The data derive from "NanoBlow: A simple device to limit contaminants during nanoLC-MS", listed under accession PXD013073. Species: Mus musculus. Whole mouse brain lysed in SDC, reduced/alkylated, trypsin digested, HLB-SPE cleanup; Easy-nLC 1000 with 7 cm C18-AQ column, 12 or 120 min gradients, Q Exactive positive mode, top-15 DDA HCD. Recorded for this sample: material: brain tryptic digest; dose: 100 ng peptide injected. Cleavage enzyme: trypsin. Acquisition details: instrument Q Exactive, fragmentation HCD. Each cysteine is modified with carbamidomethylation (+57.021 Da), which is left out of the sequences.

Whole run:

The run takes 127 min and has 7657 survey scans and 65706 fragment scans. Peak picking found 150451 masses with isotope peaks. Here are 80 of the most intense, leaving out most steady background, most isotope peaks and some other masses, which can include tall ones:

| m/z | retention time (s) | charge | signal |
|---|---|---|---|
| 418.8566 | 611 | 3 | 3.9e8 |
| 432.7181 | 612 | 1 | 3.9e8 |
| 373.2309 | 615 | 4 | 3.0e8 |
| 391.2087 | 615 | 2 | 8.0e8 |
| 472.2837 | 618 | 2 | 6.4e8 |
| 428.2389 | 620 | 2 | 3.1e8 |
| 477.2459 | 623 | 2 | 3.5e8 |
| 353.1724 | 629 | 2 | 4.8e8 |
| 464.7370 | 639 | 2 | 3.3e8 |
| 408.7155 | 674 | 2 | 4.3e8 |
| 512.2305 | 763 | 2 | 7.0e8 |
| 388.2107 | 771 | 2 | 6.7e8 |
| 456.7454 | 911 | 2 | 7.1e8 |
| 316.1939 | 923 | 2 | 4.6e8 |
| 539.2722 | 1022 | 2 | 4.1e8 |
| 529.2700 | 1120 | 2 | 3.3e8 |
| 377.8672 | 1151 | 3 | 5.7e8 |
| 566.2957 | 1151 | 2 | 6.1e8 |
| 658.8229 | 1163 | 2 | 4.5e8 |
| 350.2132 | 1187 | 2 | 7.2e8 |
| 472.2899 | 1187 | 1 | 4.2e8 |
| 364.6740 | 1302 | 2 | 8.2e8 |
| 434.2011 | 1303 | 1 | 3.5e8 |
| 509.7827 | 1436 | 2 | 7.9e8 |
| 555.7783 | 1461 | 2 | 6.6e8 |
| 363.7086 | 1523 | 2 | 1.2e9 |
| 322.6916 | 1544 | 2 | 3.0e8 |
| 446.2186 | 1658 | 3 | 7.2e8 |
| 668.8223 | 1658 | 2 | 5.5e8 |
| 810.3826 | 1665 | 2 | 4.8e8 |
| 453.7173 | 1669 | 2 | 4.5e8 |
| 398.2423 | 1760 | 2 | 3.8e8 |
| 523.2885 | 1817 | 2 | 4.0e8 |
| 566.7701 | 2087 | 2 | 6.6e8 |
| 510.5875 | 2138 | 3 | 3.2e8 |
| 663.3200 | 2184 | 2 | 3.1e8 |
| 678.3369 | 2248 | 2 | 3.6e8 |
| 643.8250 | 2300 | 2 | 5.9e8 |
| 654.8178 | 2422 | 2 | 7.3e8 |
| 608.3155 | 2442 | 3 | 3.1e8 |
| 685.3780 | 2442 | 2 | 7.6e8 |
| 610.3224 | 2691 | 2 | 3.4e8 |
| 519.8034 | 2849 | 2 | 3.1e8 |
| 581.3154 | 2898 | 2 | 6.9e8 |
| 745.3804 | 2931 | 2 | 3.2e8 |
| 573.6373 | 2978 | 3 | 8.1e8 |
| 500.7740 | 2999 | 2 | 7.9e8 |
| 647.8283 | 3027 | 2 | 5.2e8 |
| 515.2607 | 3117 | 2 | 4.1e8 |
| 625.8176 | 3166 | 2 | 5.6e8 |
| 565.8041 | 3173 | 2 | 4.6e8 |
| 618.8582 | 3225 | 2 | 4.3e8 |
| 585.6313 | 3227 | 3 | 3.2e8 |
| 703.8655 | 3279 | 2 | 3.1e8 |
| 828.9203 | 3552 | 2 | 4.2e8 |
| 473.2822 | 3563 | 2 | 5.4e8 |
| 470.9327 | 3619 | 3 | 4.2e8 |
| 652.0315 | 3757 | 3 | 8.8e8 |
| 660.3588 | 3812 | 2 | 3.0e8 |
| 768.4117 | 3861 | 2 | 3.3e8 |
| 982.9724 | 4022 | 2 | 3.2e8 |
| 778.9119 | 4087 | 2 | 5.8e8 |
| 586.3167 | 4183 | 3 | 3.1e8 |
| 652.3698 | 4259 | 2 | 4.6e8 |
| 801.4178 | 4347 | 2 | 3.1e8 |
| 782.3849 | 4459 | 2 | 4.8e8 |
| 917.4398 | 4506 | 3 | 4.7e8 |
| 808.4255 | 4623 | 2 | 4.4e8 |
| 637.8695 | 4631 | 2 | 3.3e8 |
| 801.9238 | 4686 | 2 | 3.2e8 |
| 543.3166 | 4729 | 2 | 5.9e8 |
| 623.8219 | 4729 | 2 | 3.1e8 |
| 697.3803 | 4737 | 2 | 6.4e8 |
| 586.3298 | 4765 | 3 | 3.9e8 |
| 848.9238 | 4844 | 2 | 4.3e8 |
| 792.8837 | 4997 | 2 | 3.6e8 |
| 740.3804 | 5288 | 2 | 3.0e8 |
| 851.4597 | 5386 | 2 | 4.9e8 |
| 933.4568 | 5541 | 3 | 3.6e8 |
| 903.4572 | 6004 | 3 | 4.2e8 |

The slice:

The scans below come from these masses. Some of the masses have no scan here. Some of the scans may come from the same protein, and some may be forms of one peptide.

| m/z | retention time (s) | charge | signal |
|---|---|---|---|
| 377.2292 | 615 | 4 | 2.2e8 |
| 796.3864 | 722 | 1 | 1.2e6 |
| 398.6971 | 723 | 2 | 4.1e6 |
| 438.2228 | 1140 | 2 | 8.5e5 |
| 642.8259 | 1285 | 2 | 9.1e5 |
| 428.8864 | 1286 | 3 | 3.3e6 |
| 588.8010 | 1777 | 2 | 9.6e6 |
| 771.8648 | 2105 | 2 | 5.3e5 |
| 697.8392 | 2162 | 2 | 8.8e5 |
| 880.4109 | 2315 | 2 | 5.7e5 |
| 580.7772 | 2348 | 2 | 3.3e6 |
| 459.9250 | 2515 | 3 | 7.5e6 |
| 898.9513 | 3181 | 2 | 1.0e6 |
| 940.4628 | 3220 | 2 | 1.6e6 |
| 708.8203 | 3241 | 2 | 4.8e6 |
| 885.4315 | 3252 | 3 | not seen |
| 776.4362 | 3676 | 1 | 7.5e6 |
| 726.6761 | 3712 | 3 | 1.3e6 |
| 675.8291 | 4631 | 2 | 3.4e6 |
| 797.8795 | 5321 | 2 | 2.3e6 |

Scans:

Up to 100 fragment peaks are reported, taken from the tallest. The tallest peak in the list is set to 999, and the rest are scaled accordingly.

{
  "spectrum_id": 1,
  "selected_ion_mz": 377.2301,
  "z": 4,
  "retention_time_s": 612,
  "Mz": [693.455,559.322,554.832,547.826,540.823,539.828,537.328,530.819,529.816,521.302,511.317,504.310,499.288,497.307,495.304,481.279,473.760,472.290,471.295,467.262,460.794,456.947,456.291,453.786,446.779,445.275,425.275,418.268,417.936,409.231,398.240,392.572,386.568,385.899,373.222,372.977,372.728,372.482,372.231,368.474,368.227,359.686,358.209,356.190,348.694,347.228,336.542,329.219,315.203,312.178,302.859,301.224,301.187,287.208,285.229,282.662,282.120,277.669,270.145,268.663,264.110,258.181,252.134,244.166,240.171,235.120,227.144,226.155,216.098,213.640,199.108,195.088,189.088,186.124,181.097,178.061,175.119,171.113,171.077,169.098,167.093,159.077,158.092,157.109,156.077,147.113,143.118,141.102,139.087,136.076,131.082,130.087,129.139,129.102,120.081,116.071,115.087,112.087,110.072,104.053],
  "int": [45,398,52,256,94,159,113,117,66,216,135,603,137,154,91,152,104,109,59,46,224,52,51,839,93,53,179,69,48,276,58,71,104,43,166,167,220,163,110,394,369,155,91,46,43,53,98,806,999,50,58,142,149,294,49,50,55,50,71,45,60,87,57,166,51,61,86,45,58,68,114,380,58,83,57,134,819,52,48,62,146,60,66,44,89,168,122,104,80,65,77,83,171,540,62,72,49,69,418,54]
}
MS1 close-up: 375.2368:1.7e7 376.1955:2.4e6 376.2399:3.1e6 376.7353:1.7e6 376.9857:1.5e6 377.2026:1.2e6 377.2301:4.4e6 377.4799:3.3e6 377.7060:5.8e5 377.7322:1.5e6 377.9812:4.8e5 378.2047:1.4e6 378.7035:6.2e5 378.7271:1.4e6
Peak labels: nothing assigned
Best match: none found

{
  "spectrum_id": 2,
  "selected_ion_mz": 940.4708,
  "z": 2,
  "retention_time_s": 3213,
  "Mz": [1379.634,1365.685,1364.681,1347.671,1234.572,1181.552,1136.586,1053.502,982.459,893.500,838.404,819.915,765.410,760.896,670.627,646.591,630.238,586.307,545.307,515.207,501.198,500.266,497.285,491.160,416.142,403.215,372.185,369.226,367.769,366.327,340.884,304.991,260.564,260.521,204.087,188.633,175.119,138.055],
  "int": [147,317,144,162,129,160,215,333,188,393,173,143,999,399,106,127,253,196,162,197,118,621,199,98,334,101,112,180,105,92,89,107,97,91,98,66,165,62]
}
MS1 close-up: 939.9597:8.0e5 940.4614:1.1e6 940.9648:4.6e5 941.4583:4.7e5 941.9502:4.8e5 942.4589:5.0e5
Peak labels:
* 175.119 = y1
* 369.226 = y3
* 497.285 = y5
* 586.307 = b6
* 838.404 = y8
* 982.459 = y10
* 1053.502 = y11
* 1181.552 = y12
* 1347.671 = y14-18
* 1365.685 = y14
Best match: MAQALALQAGSPEDGAPPR
Assignment confidence: 99%
Source protein: Liprin-alpha-3 (Ppfia3, P60469)

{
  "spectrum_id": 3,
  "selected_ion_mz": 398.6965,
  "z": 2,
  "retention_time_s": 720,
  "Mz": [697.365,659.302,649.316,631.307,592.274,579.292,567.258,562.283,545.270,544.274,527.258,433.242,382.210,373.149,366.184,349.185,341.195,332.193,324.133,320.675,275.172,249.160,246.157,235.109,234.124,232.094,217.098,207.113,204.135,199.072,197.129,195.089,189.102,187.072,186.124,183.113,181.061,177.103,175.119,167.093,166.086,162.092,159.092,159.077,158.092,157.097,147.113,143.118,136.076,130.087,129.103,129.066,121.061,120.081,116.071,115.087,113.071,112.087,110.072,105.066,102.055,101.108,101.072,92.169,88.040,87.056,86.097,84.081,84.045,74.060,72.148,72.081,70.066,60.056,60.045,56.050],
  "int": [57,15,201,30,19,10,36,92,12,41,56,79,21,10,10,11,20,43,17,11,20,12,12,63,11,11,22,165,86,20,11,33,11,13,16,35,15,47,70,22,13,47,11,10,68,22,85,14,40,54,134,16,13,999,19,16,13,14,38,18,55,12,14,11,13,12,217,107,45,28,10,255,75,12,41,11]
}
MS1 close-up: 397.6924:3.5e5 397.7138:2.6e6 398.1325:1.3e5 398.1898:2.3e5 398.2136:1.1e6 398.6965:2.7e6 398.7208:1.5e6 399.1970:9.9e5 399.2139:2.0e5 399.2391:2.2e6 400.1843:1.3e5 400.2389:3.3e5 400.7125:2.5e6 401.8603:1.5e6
Peak labels:
* 60.045 = immonium S
* 84.045 = immonium E-18
* 84.081 = immonium K-17
* 101.072 = immonium Q
* 101.108 = immonium K
* 102.055 = immonium E
* 120.081 = immonium F
* 129.103 = y1-18
* 130.087 = y1-17
* 147.113 = y1
* 159.077 = AS internal
* 207.113 = a2
* 217.098 = b2-18
* 235.109 = b2
* 275.172 = y2
* 433.242 = y4
* 544.274 = y5-18
* 562.283 = y5
* 631.307 = y6-18
* 649.316 = y6
Best match: FSEASQK
Assignment confidence: 98%
Source protein: Dystonin (Dst, Q91ZU6)

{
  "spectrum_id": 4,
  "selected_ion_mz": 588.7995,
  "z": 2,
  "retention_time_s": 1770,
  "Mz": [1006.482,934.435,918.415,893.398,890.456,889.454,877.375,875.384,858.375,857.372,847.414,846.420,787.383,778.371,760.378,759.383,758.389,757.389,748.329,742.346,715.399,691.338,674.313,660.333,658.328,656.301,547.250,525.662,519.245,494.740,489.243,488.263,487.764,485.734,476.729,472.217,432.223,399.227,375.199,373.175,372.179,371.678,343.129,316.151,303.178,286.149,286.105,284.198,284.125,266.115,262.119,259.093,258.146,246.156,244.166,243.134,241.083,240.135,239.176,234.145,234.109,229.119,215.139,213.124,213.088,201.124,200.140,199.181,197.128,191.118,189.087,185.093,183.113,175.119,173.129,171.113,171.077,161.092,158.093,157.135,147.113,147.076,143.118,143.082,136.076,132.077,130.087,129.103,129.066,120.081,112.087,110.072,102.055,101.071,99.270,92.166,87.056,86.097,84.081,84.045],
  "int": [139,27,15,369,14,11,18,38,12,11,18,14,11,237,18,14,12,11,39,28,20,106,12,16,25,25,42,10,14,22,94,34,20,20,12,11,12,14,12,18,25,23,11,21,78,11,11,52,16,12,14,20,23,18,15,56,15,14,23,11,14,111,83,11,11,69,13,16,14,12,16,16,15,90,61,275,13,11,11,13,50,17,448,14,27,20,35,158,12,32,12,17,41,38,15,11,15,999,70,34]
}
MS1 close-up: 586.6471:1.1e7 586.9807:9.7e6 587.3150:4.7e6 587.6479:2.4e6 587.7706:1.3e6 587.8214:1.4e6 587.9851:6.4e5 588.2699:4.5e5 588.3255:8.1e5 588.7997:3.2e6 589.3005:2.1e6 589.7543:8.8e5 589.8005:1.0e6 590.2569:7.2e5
Peak labels:
* 84.045 = immonium E-18
* 86.097 = immonium L/I
* 101.071 = immonium Q
* 102.055 = immonium E
* 112.087 = immonium R-17
* 143.118 = a2
* 158.093 = y1-17
* 161.092 = ST-28 internal
* 171.077 = ST-18 internal
* 171.113 = b2
* 175.119 = y1
* 189.087 = ST internal
* 201.124 = ID-28 internal
* 229.119 = ID internal
* 284.198 = b3
* 286.149 = y2-17
* 303.178 = y2
* 316.151 = IDS internal
* 399.227 = b4
* 432.223 = y3
* 472.217 = y4-17
* 489.243 = y4
* 494.740 = y9-18^2
* 674.313 = y6-17
* 691.338 = y6
* 778.371 = y7
* 875.384 = y8-18
* 893.398 = y8
* 1006.482 = y9
Best match: GIIDSTTGEQR
Assignment confidence: 99%
Source protein: Calcium-transporting ATPase (Atp2b3, Q0VF55)

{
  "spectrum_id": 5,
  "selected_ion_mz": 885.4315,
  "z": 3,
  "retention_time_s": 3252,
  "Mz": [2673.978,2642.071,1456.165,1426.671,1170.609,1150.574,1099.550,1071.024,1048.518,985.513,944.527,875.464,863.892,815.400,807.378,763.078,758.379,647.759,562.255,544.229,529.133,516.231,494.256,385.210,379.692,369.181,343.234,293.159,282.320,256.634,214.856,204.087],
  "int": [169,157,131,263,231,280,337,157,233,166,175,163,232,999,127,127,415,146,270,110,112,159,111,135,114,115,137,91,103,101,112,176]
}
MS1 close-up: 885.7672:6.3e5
Peak labels:
* 369.181 = b4-18
* 379.692 = y7^2
* 516.231 = b5
* 562.255 = y5
* 758.379 = y7
* 815.400 = y8
* 863.892 = b18^2
* 985.513 = y10
* 1099.550 = y11
* 1170.609 = y12
Best match: SGLEEPGKDGDGQTLANGLGPVGESNR
Assignment confidence: 90%
Source protein: Liprin-alpha-3 (Ppfia3, P60469)

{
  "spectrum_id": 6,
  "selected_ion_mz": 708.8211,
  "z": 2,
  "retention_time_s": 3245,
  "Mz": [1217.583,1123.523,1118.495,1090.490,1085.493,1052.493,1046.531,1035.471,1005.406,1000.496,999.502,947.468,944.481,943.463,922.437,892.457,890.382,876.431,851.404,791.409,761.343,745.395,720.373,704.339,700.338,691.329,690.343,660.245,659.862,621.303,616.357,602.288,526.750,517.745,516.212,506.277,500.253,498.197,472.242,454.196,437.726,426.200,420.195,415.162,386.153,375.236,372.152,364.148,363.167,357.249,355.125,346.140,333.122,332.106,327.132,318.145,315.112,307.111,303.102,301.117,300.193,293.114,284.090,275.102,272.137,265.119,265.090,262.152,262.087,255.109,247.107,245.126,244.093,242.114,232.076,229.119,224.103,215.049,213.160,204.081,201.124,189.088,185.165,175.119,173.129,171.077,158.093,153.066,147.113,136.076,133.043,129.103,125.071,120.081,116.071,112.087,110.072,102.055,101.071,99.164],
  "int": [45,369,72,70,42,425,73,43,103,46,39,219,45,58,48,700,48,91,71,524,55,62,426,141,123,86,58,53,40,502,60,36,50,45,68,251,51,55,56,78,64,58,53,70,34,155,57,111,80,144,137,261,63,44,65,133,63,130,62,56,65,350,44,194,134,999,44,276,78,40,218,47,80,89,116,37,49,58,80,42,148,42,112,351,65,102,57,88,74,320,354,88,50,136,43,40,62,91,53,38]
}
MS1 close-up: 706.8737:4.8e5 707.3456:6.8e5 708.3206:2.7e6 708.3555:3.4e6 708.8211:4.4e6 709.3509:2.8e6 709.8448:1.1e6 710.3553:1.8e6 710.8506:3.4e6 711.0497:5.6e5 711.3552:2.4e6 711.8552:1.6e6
Peak labels:
* 102.055 = a1
* 112.087 = immonium R-17
* 133.043 = immonium C(cam)
* 136.076 = immonium Y
* 158.093 = y1-17
* 173.129 = IS-28 internal
* 175.119 = y1
* 201.124 = IS internal
* 204.081 = AC-28 internal
* 232.076 = AC internal
* 245.126 = y2-17
* 262.087 = CT internal
* 262.152 = y2
* 265.119 = a2
* 275.102 = b2-18
* 293.114 = b2
* 315.112 = ACT-18 internal
* 333.122 = ACT internal
* 346.140 = b3-18
* 364.148 = b3
* 375.236 = y3
* 437.726 = y8-18^2
* 506.277 = y4
* 517.745 = y9-18^2
* 526.750 = y9^2
* 621.303 = y5
* 720.373 = y6
* 791.409 = y7
* 892.457 = y8
* 1035.471 = y9-17
* 1052.493 = y9
* 1123.523 = y10
Best match: EYACTAVDMISR selected as M+1
Assignment confidence: 90%
Source protein: Glycerol-3-phosphate dehydrogenase, mitochondrial (Gpd2, Q64521)

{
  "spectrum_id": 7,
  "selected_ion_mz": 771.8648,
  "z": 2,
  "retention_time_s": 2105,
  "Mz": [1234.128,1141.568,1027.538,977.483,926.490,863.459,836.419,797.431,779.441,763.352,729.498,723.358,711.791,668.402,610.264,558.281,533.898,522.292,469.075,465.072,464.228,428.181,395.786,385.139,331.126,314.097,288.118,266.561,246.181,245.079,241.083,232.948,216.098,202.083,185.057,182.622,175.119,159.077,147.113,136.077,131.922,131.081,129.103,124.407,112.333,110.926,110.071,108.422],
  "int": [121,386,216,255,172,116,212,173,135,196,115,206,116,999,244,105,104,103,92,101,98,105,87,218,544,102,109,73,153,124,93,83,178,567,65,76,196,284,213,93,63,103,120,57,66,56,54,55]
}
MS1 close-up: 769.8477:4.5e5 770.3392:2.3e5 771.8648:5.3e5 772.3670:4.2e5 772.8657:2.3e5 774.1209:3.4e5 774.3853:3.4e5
Peak labels:
* 129.103 = y1-18
* 147.113 = y1
* 185.057 = b2-17
* 202.083 = b2
* 216.098 = NT internal
* 246.181 = y2
* 314.097 = b3-17
* 331.126 = b3
* 385.139 = b4-17
* 522.292 = PPVEV internal
* 668.402 = y6
* 763.352 = p-17^2
* 779.441 = y7-18
* 797.431 = y7
* 926.490 = y8
* 1027.538 = y9
* 1141.568 = y10
Best match: SNEANTEEPPVEVK
Assignment confidence: 90%
Source protein: Triacylglycerol hydrolase DDHD2 (Ddhd2, Q80Y98)

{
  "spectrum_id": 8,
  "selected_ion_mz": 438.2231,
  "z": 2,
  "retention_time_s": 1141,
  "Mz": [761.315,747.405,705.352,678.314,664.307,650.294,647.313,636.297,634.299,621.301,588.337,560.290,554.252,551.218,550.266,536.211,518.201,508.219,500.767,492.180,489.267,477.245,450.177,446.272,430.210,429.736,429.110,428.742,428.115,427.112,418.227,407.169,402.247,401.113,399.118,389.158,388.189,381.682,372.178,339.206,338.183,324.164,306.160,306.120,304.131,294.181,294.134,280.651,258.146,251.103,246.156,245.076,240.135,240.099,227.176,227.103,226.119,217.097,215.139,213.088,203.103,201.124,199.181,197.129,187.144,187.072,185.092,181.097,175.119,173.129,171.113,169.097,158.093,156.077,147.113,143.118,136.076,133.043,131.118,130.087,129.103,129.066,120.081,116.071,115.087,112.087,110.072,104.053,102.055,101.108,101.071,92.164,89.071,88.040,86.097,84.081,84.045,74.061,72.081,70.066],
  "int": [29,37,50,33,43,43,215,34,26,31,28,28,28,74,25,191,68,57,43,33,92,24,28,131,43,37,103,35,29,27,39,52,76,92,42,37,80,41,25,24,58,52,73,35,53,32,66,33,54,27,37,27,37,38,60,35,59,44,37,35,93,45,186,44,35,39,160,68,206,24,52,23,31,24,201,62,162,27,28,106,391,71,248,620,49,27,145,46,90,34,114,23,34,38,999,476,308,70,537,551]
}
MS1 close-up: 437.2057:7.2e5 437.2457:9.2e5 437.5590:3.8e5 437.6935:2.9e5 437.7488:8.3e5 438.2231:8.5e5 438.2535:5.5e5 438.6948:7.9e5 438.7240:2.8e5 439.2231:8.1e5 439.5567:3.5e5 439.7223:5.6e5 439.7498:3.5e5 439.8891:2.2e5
Peak labels:
* 74.061 = immonium T
* 86.097 = immonium L/I
* 88.040 = immonium D
* 110.072 = immonium H
* 112.087 = immonium R-17
* 120.081 = immonium F
* 158.093 = y1-17
* 175.119 = y1
* 201.124 = a2
* 227.103 = b4^2
* 280.651 = y4^2
* 324.164 = y5^2
* 381.682 = y6^2
* 554.252 = b5
* 560.290 = y4
* 647.313 = y5
Best match: LDSHTFR
Assignment confidence: 95%
Source protein: Basal cell adhesion molecule (Bcam, Q9R069)

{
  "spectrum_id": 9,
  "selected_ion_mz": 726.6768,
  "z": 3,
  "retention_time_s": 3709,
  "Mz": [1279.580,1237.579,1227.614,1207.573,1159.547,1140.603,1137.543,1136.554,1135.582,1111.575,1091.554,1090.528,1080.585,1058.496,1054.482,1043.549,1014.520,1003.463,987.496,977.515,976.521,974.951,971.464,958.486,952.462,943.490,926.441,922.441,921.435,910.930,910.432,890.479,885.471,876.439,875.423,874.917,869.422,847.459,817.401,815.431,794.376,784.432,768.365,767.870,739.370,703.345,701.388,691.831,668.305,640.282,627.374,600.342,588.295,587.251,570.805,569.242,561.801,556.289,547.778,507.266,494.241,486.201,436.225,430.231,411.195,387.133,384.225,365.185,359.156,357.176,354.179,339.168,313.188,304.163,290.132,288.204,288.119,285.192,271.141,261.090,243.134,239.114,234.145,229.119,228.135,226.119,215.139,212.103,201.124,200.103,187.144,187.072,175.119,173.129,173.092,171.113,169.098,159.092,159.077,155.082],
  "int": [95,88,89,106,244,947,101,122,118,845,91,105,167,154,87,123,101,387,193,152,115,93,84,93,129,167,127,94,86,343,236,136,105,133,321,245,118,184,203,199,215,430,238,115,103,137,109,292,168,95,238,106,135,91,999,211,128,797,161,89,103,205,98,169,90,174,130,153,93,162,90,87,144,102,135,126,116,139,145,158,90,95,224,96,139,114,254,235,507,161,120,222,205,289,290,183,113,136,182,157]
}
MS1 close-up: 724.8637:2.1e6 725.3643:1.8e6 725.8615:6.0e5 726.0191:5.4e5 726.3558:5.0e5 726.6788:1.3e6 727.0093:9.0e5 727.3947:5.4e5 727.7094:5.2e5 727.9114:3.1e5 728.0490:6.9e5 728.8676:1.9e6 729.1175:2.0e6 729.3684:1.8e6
Peak labels:
* 155.082 = b2-18
* 173.092 = b2
* 212.103 = b3-18
* 234.145 = y2
* 359.156 = b4
* 365.185 = y3
* 436.225 = y4
* 507.266 = y5
* 703.345 = y13^2
* 767.870 = y14^2
* 817.401 = y15^2
* 874.917 = y16^2
* 875.423 = y16^2 isotope
* 910.432 = y17^2
* 910.930 = y17^2 isotope
* 921.435 = y9
* 922.441 = y9 isotope
* 974.951 = y18^2
* 1003.463 = y19^2
* 1058.496 = y10
* 1159.547 = y11
Best match: ATGEADVEFVTHEDAVAAMSK
Assignment confidence: 99%
Source protein: Heterogeneous nuclear ribonucleoprotein H3 (Hnrnph3, D3Z3N4)

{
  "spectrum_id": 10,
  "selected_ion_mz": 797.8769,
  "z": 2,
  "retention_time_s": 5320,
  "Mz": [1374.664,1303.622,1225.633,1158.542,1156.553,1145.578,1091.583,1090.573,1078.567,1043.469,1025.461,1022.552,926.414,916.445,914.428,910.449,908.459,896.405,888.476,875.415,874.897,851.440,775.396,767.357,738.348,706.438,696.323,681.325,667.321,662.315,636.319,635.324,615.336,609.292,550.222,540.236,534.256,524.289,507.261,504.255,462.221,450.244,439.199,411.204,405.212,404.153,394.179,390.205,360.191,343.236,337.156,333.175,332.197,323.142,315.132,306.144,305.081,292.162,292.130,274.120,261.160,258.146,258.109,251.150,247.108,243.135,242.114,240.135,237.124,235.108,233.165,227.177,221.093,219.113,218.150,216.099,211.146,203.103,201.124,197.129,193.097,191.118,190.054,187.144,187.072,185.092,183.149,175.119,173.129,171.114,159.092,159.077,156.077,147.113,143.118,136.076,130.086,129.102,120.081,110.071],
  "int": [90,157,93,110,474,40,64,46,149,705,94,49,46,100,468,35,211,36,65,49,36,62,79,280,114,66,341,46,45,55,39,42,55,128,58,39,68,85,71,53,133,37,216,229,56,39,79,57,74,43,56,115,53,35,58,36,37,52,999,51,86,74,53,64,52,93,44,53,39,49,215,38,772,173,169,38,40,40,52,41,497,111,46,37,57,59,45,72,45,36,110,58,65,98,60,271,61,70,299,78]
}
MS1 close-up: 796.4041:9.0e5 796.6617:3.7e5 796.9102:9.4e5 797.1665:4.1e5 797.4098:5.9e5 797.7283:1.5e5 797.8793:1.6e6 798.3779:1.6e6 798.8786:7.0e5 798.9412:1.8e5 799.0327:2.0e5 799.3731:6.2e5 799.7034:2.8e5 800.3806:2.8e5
Peak labels:
* 120.081 = immonium F
* 129.102 = y1-18
* 130.086 = y1-17
* 136.076 = immonium Y
* 147.113 = y1
* 159.077 = AS internal
* 187.072 = DA internal
* 191.118 = AF-28 internal
* 193.097 = a2
* 201.124 = y2-17
* 218.150 = y2
* 219.113 = AF internal
* 221.093 = b2
* 233.165 = FI-28 internal
* 235.108 = YA internal
* 243.135 = IE internal
* 261.160 = FI internal
* 274.120 = b3-18
* 292.130 = b3
* 306.144 = FAS internal
* 332.197 = AFI internal
* 333.175 = y3
* 390.205 = FIE internal
* 411.204 = a4
* 439.199 = b4
* 462.221 = y4
* 609.292 = y5
* 681.325 = b6
* 696.323 = y6
* 767.357 = y7
* 914.428 = y8
* 1025.461 = y9-18
* 1043.469 = y9
* 1156.553 = y10
* 1303.622 = y11
* 1374.664 = y12
Best match: GYAFIEFASFEDAK
Assignment confidence: 99%
Source protein: Nucleolin (Ncl, P09405)

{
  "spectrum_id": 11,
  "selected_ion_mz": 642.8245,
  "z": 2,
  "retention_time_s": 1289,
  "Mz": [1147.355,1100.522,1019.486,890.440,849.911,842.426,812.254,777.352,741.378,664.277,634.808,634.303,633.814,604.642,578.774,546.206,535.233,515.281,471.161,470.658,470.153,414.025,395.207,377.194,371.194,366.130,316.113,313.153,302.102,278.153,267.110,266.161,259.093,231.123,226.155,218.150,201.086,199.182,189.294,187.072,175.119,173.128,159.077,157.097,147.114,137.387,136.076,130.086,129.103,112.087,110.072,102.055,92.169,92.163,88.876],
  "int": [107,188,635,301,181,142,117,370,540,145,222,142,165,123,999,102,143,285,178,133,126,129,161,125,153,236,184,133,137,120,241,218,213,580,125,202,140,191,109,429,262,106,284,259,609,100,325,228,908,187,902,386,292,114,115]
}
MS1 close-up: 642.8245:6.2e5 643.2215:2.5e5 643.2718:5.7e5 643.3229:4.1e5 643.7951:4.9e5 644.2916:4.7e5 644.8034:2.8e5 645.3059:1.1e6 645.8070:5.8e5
Peak labels:
* 102.055 = immonium E
* 110.072 = immonium H
* 112.087 = immonium R-17
* 175.119 = y1
* 266.161 = b2
* 377.194 = b3-18
* 395.207 = b3
* 535.233 = y4
* 578.774 = y9^2
* 633.814 = p-18^2
* 634.303 = p-17^2
* 634.808 = p-17^2 isotope
* 664.277 = y5
* 777.352 = y6
* 890.440 = y7
* 1019.486 = y8
Best match: KHELLEEACR
Assignment confidence: 99%
Source protein: Liprin-alpha-3 (Ppfia3, P60469)

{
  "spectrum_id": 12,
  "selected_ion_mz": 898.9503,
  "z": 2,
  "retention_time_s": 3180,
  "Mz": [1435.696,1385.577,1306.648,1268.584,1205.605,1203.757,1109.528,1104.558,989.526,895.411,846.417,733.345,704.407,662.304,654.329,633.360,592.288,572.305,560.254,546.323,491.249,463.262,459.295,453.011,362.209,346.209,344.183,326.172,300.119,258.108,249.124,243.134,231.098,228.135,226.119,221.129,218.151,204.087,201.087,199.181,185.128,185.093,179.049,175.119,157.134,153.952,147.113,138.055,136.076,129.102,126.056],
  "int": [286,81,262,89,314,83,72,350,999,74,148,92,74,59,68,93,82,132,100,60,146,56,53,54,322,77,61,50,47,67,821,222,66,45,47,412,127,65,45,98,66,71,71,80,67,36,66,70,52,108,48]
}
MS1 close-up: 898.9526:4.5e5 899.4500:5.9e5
Peak labels:
* 129.102 = y1-18
* 147.113 = y1
* 185.093 = PS internal
* 218.151 = y2
* 221.129 = a2
* 231.098 = ET internal
* 243.134 = IE internal
* 249.124 = b2
* 300.119 = DPS internal
* 326.172 = IET-18 internal
* 344.183 = IET internal
* 346.209 = y3
* 362.209 = b3
* 459.295 = y4
* 491.249 = b4
* 546.323 = y5
* 633.360 = y6
* 989.526 = y10
* 1104.558 = y11
* 1205.605 = y12
* 1306.648 = y13
* 1435.696 = y14
Best match: TFIETTDPSTASSLQAK
Assignment confidence: 99%
Source protein: Dystonin (Dst, Q91ZU6)

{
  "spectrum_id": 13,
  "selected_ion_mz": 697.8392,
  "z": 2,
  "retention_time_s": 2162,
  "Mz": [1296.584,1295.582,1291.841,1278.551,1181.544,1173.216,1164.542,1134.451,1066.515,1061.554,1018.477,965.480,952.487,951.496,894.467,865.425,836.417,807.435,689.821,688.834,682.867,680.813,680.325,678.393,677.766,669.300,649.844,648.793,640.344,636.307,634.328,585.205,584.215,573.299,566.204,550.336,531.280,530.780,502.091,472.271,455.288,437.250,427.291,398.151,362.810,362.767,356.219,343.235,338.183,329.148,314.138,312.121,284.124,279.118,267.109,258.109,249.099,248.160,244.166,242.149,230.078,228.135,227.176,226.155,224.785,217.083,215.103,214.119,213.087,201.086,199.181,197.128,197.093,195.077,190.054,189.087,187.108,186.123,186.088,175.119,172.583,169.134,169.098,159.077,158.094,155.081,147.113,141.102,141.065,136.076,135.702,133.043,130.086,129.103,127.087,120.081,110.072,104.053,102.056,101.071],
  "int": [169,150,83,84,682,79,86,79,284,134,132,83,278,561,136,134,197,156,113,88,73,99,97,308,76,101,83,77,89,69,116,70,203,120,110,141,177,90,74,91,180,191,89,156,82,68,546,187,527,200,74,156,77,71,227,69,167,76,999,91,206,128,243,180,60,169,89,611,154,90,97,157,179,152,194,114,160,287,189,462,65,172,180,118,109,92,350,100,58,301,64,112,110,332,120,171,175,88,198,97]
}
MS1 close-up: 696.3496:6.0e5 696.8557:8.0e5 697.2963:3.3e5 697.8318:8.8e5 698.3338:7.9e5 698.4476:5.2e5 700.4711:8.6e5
Peak labels:
* 101.071 = immonium Q
* 102.056 = immonium E
* 136.076 = immonium Y
* 158.094 = y1-17
* 175.119 = y1
* 186.123 = a2
* 197.093 = b2-17
* 214.119 = b2
* 312.121 = b3-17
* 329.148 = b3
* 338.183 = y2
* 437.250 = y3
* 550.336 = y4
* 678.393 = y5
* 688.834 = p-18^2
* 807.435 = y6
* 894.467 = y7
* 951.496 = y8
* 1066.515 = y9
* 1181.544 = y10
* 1278.551 = y11-17
* 1295.582 = y11
* 1296.584 = y11 isotope
Best match: VNDDGSEQLVYR
Assignment confidence: 99%
Source protein: Copine-7 (Cpne7, Q0VE82)

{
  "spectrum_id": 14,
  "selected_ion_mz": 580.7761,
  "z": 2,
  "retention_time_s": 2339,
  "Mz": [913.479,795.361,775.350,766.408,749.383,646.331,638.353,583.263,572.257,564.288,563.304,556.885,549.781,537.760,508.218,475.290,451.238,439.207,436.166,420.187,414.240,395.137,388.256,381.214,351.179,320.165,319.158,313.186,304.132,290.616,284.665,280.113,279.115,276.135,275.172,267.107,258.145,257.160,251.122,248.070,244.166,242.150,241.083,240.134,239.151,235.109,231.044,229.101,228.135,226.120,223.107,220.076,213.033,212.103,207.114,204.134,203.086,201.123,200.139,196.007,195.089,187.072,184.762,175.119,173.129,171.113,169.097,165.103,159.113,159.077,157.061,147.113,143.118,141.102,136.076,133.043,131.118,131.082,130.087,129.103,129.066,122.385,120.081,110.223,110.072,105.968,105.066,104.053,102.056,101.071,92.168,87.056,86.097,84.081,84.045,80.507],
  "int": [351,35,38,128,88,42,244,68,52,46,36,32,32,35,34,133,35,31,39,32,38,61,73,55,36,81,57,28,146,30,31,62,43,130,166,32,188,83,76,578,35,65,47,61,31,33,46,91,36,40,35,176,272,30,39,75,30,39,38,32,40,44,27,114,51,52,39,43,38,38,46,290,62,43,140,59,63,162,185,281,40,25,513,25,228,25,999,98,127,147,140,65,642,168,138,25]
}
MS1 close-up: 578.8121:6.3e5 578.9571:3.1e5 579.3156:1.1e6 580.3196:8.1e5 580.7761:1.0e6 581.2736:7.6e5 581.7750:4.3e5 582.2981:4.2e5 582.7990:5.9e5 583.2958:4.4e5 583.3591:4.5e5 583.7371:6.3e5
Peak labels:
* 84.045 = immonium Q-17
* 84.081 = immonium K-17
* 86.097 = immonium L/I
* 101.071 = immonium Q
* 120.081 = immonium F
* 129.103 = y1-18
* 130.087 = y1-17
* 133.043 = immonium C(cam)
* 136.076 = immonium Y
* 147.113 = y1
* 173.129 = SI-28 internal
* 201.123 = SI internal
* 220.076 = a2
* 242.150 = IQ internal
* 248.070 = b2
* 257.160 = y2-18
* 258.145 = y2-17
* 275.172 = y2
* 276.135 = FQ internal
* 388.256 = y3
* 395.137 = b3
* 436.166 = CFQ internal
* 475.290 = y4
* 572.257 = p-17^2
* 638.353 = y5
* 749.383 = y6-17
* 766.408 = y6
* 913.479 = y7
Best match: SCFQYSIQK
Assignment confidence: 99%
Source protein: Isocitrate dehydrogenase [NADP], mitochondrial (Idh2, P54071)

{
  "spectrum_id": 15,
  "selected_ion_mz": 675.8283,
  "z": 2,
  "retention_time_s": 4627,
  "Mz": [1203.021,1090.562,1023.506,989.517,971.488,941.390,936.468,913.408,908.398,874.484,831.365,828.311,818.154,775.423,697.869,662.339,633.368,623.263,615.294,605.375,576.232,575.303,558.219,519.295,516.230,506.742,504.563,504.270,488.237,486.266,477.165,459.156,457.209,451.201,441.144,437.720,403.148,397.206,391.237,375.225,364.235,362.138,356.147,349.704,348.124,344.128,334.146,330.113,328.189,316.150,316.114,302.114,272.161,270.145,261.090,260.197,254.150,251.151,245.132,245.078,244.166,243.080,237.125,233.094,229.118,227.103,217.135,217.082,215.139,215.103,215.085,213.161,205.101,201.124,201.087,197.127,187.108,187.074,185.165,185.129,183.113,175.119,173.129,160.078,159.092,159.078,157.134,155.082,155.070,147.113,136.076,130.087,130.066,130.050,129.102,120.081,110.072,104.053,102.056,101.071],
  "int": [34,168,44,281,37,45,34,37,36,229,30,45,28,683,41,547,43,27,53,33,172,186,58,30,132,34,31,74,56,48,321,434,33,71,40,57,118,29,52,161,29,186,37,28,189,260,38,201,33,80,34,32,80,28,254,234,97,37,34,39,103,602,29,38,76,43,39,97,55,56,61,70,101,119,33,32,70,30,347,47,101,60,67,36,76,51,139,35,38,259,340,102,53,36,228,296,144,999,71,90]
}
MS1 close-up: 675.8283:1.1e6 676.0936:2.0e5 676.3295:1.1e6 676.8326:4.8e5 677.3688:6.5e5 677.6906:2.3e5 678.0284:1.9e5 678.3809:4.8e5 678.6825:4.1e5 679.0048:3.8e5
Peak labels:
* 102.056 = a1
* 104.053 = immonium M
* 129.102 = y1-18
* 130.050 = b1
* 130.087 = y1-17
* 147.113 = y1
* 159.078 = SA internal
* 173.129 = LS-28 internal
* 183.113 = LS-18 internal
* 185.165 = VL-28 internal
* 187.108 = DV-28 internal
* 201.087 = AE internal
* 201.124 = LS internal
* 213.161 = VL internal
* 215.103 = DV internal
* 217.082 = TD internal
* 229.118 = DI internal
* 233.094 = a2
* 243.080 = b2-18
* 245.078 = ED internal
* 254.150 = LSA-18 internal
* 260.197 = y2
* 261.090 = b2
* 272.161 = LSA internal
* 316.114 = AED internal
* 316.150 = TDV internal
* 328.189 = DVL internal
* 330.113 = MTD-18 internal
* 334.146 = a3
* 344.128 = b3-18
* 348.124 = MTD internal
* 362.138 = b3
* 375.225 = y3
* 403.148 = SAED internal
* 459.156 = b4-18
* 477.165 = b4
* 504.270 = y4
* 558.219 = b5-18
* 575.303 = y5
* 576.232 = b5
* 662.339 = y6
* 775.423 = y7
* 874.484 = y8
* 989.517 = y9
* 1090.562 = y10
Best match: [Acetyl]-SMTDVLSAEDIK
Assignment confidence: 99%
Source protein: Parvalbumin alpha (Pvalb, P32848)

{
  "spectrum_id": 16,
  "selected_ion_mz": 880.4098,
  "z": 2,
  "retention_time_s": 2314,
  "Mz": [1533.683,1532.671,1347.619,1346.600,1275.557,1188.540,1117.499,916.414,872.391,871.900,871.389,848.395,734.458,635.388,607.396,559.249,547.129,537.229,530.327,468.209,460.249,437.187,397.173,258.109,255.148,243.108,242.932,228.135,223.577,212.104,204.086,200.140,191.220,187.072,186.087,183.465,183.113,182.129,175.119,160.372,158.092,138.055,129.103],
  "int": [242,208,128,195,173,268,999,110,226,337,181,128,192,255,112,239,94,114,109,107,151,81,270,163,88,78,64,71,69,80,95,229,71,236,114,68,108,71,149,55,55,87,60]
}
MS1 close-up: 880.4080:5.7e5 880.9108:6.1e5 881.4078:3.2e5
Peak labels:
* 158.092 = y1-17
* 175.119 = y1
* 187.072 = GE internal
* 200.140 = a2
* 228.135 = b2
* 255.148 = y2-17
* 258.109 = GEA internal
* 397.173 = b4-17
* 460.249 = y4
* 468.209 = b5-17
* 559.249 = y10^2
* 848.395 = y7
* 871.389 = p-18^2
* 871.900 = p-17^2
* 1117.499 = y10
* 1188.540 = y11
* 1275.557 = y12
* 1346.600 = y13
* 1532.671 = y15
* 1533.683 = y15 isotope
Best match: QVGEASAPGDCLDSTPR
Assignment confidence: 99%
Source protein: Rho guanine nucleotide exchange factor 12 (Arhgef12, Q8R4H2)

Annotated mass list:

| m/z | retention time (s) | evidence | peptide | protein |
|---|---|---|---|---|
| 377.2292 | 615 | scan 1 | unlabelled | - |
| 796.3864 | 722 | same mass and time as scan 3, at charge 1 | FSEASQK | Dst |
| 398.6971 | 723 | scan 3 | FSEASQK | Dst |
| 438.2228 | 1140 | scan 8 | LDSHTFR | Bcam |
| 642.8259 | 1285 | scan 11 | KHELLEEACR | Ppfia3 |
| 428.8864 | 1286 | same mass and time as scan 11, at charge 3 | KHELLEEACR | Ppfia3 |
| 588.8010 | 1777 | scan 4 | GIIDSTTGEQR | Atp2b3 |
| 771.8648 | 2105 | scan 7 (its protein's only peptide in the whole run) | SNEANTEEPPVEVK | Ddhd2 (rests on one peptide) |
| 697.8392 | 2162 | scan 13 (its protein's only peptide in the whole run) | VNDDGSEQLVYR | Cpne7 (rests on one peptide) |
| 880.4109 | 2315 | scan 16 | QVGEASAPGDCLDSTPR | Arhgef12 |
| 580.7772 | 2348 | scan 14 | SCFQYSIQK | Idh2 |
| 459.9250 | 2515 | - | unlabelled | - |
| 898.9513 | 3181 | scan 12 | TFIETTDPSTASSLQAK | Dst |
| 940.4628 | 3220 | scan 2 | MAQALALQAGSPEDGAPPR | Ppfia3 |
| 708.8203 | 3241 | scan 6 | EYACTAVDMISR selected as M+1 | Gpd2 |
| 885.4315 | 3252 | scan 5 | SGLEEPGKDGDGQTLANGLGPVGESNR | Ppfia3 |
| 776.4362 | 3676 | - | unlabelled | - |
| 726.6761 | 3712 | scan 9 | ATGEADVEFVTHEDAVAAMSK | Hnrnph3 |
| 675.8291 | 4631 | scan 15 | [Acetyl]-SMTDVLSAEDIK | Pvalb |
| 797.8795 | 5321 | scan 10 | GYAFIEFASFEDAK | Ncl |

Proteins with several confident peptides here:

- Scans 2, 5 and 11: 3 peptides of Liprin-alpha-3 (Ppfia3, P60469). These scans cover residues 207-233, 727-745 and 821-830 of its 1194 residues.
- Scans 3 and 12: 2 peptides of Dystonin (Dst, Q91ZU6). These scans cover residues 4154-4170 and 4178-4184 of its 7393 residues.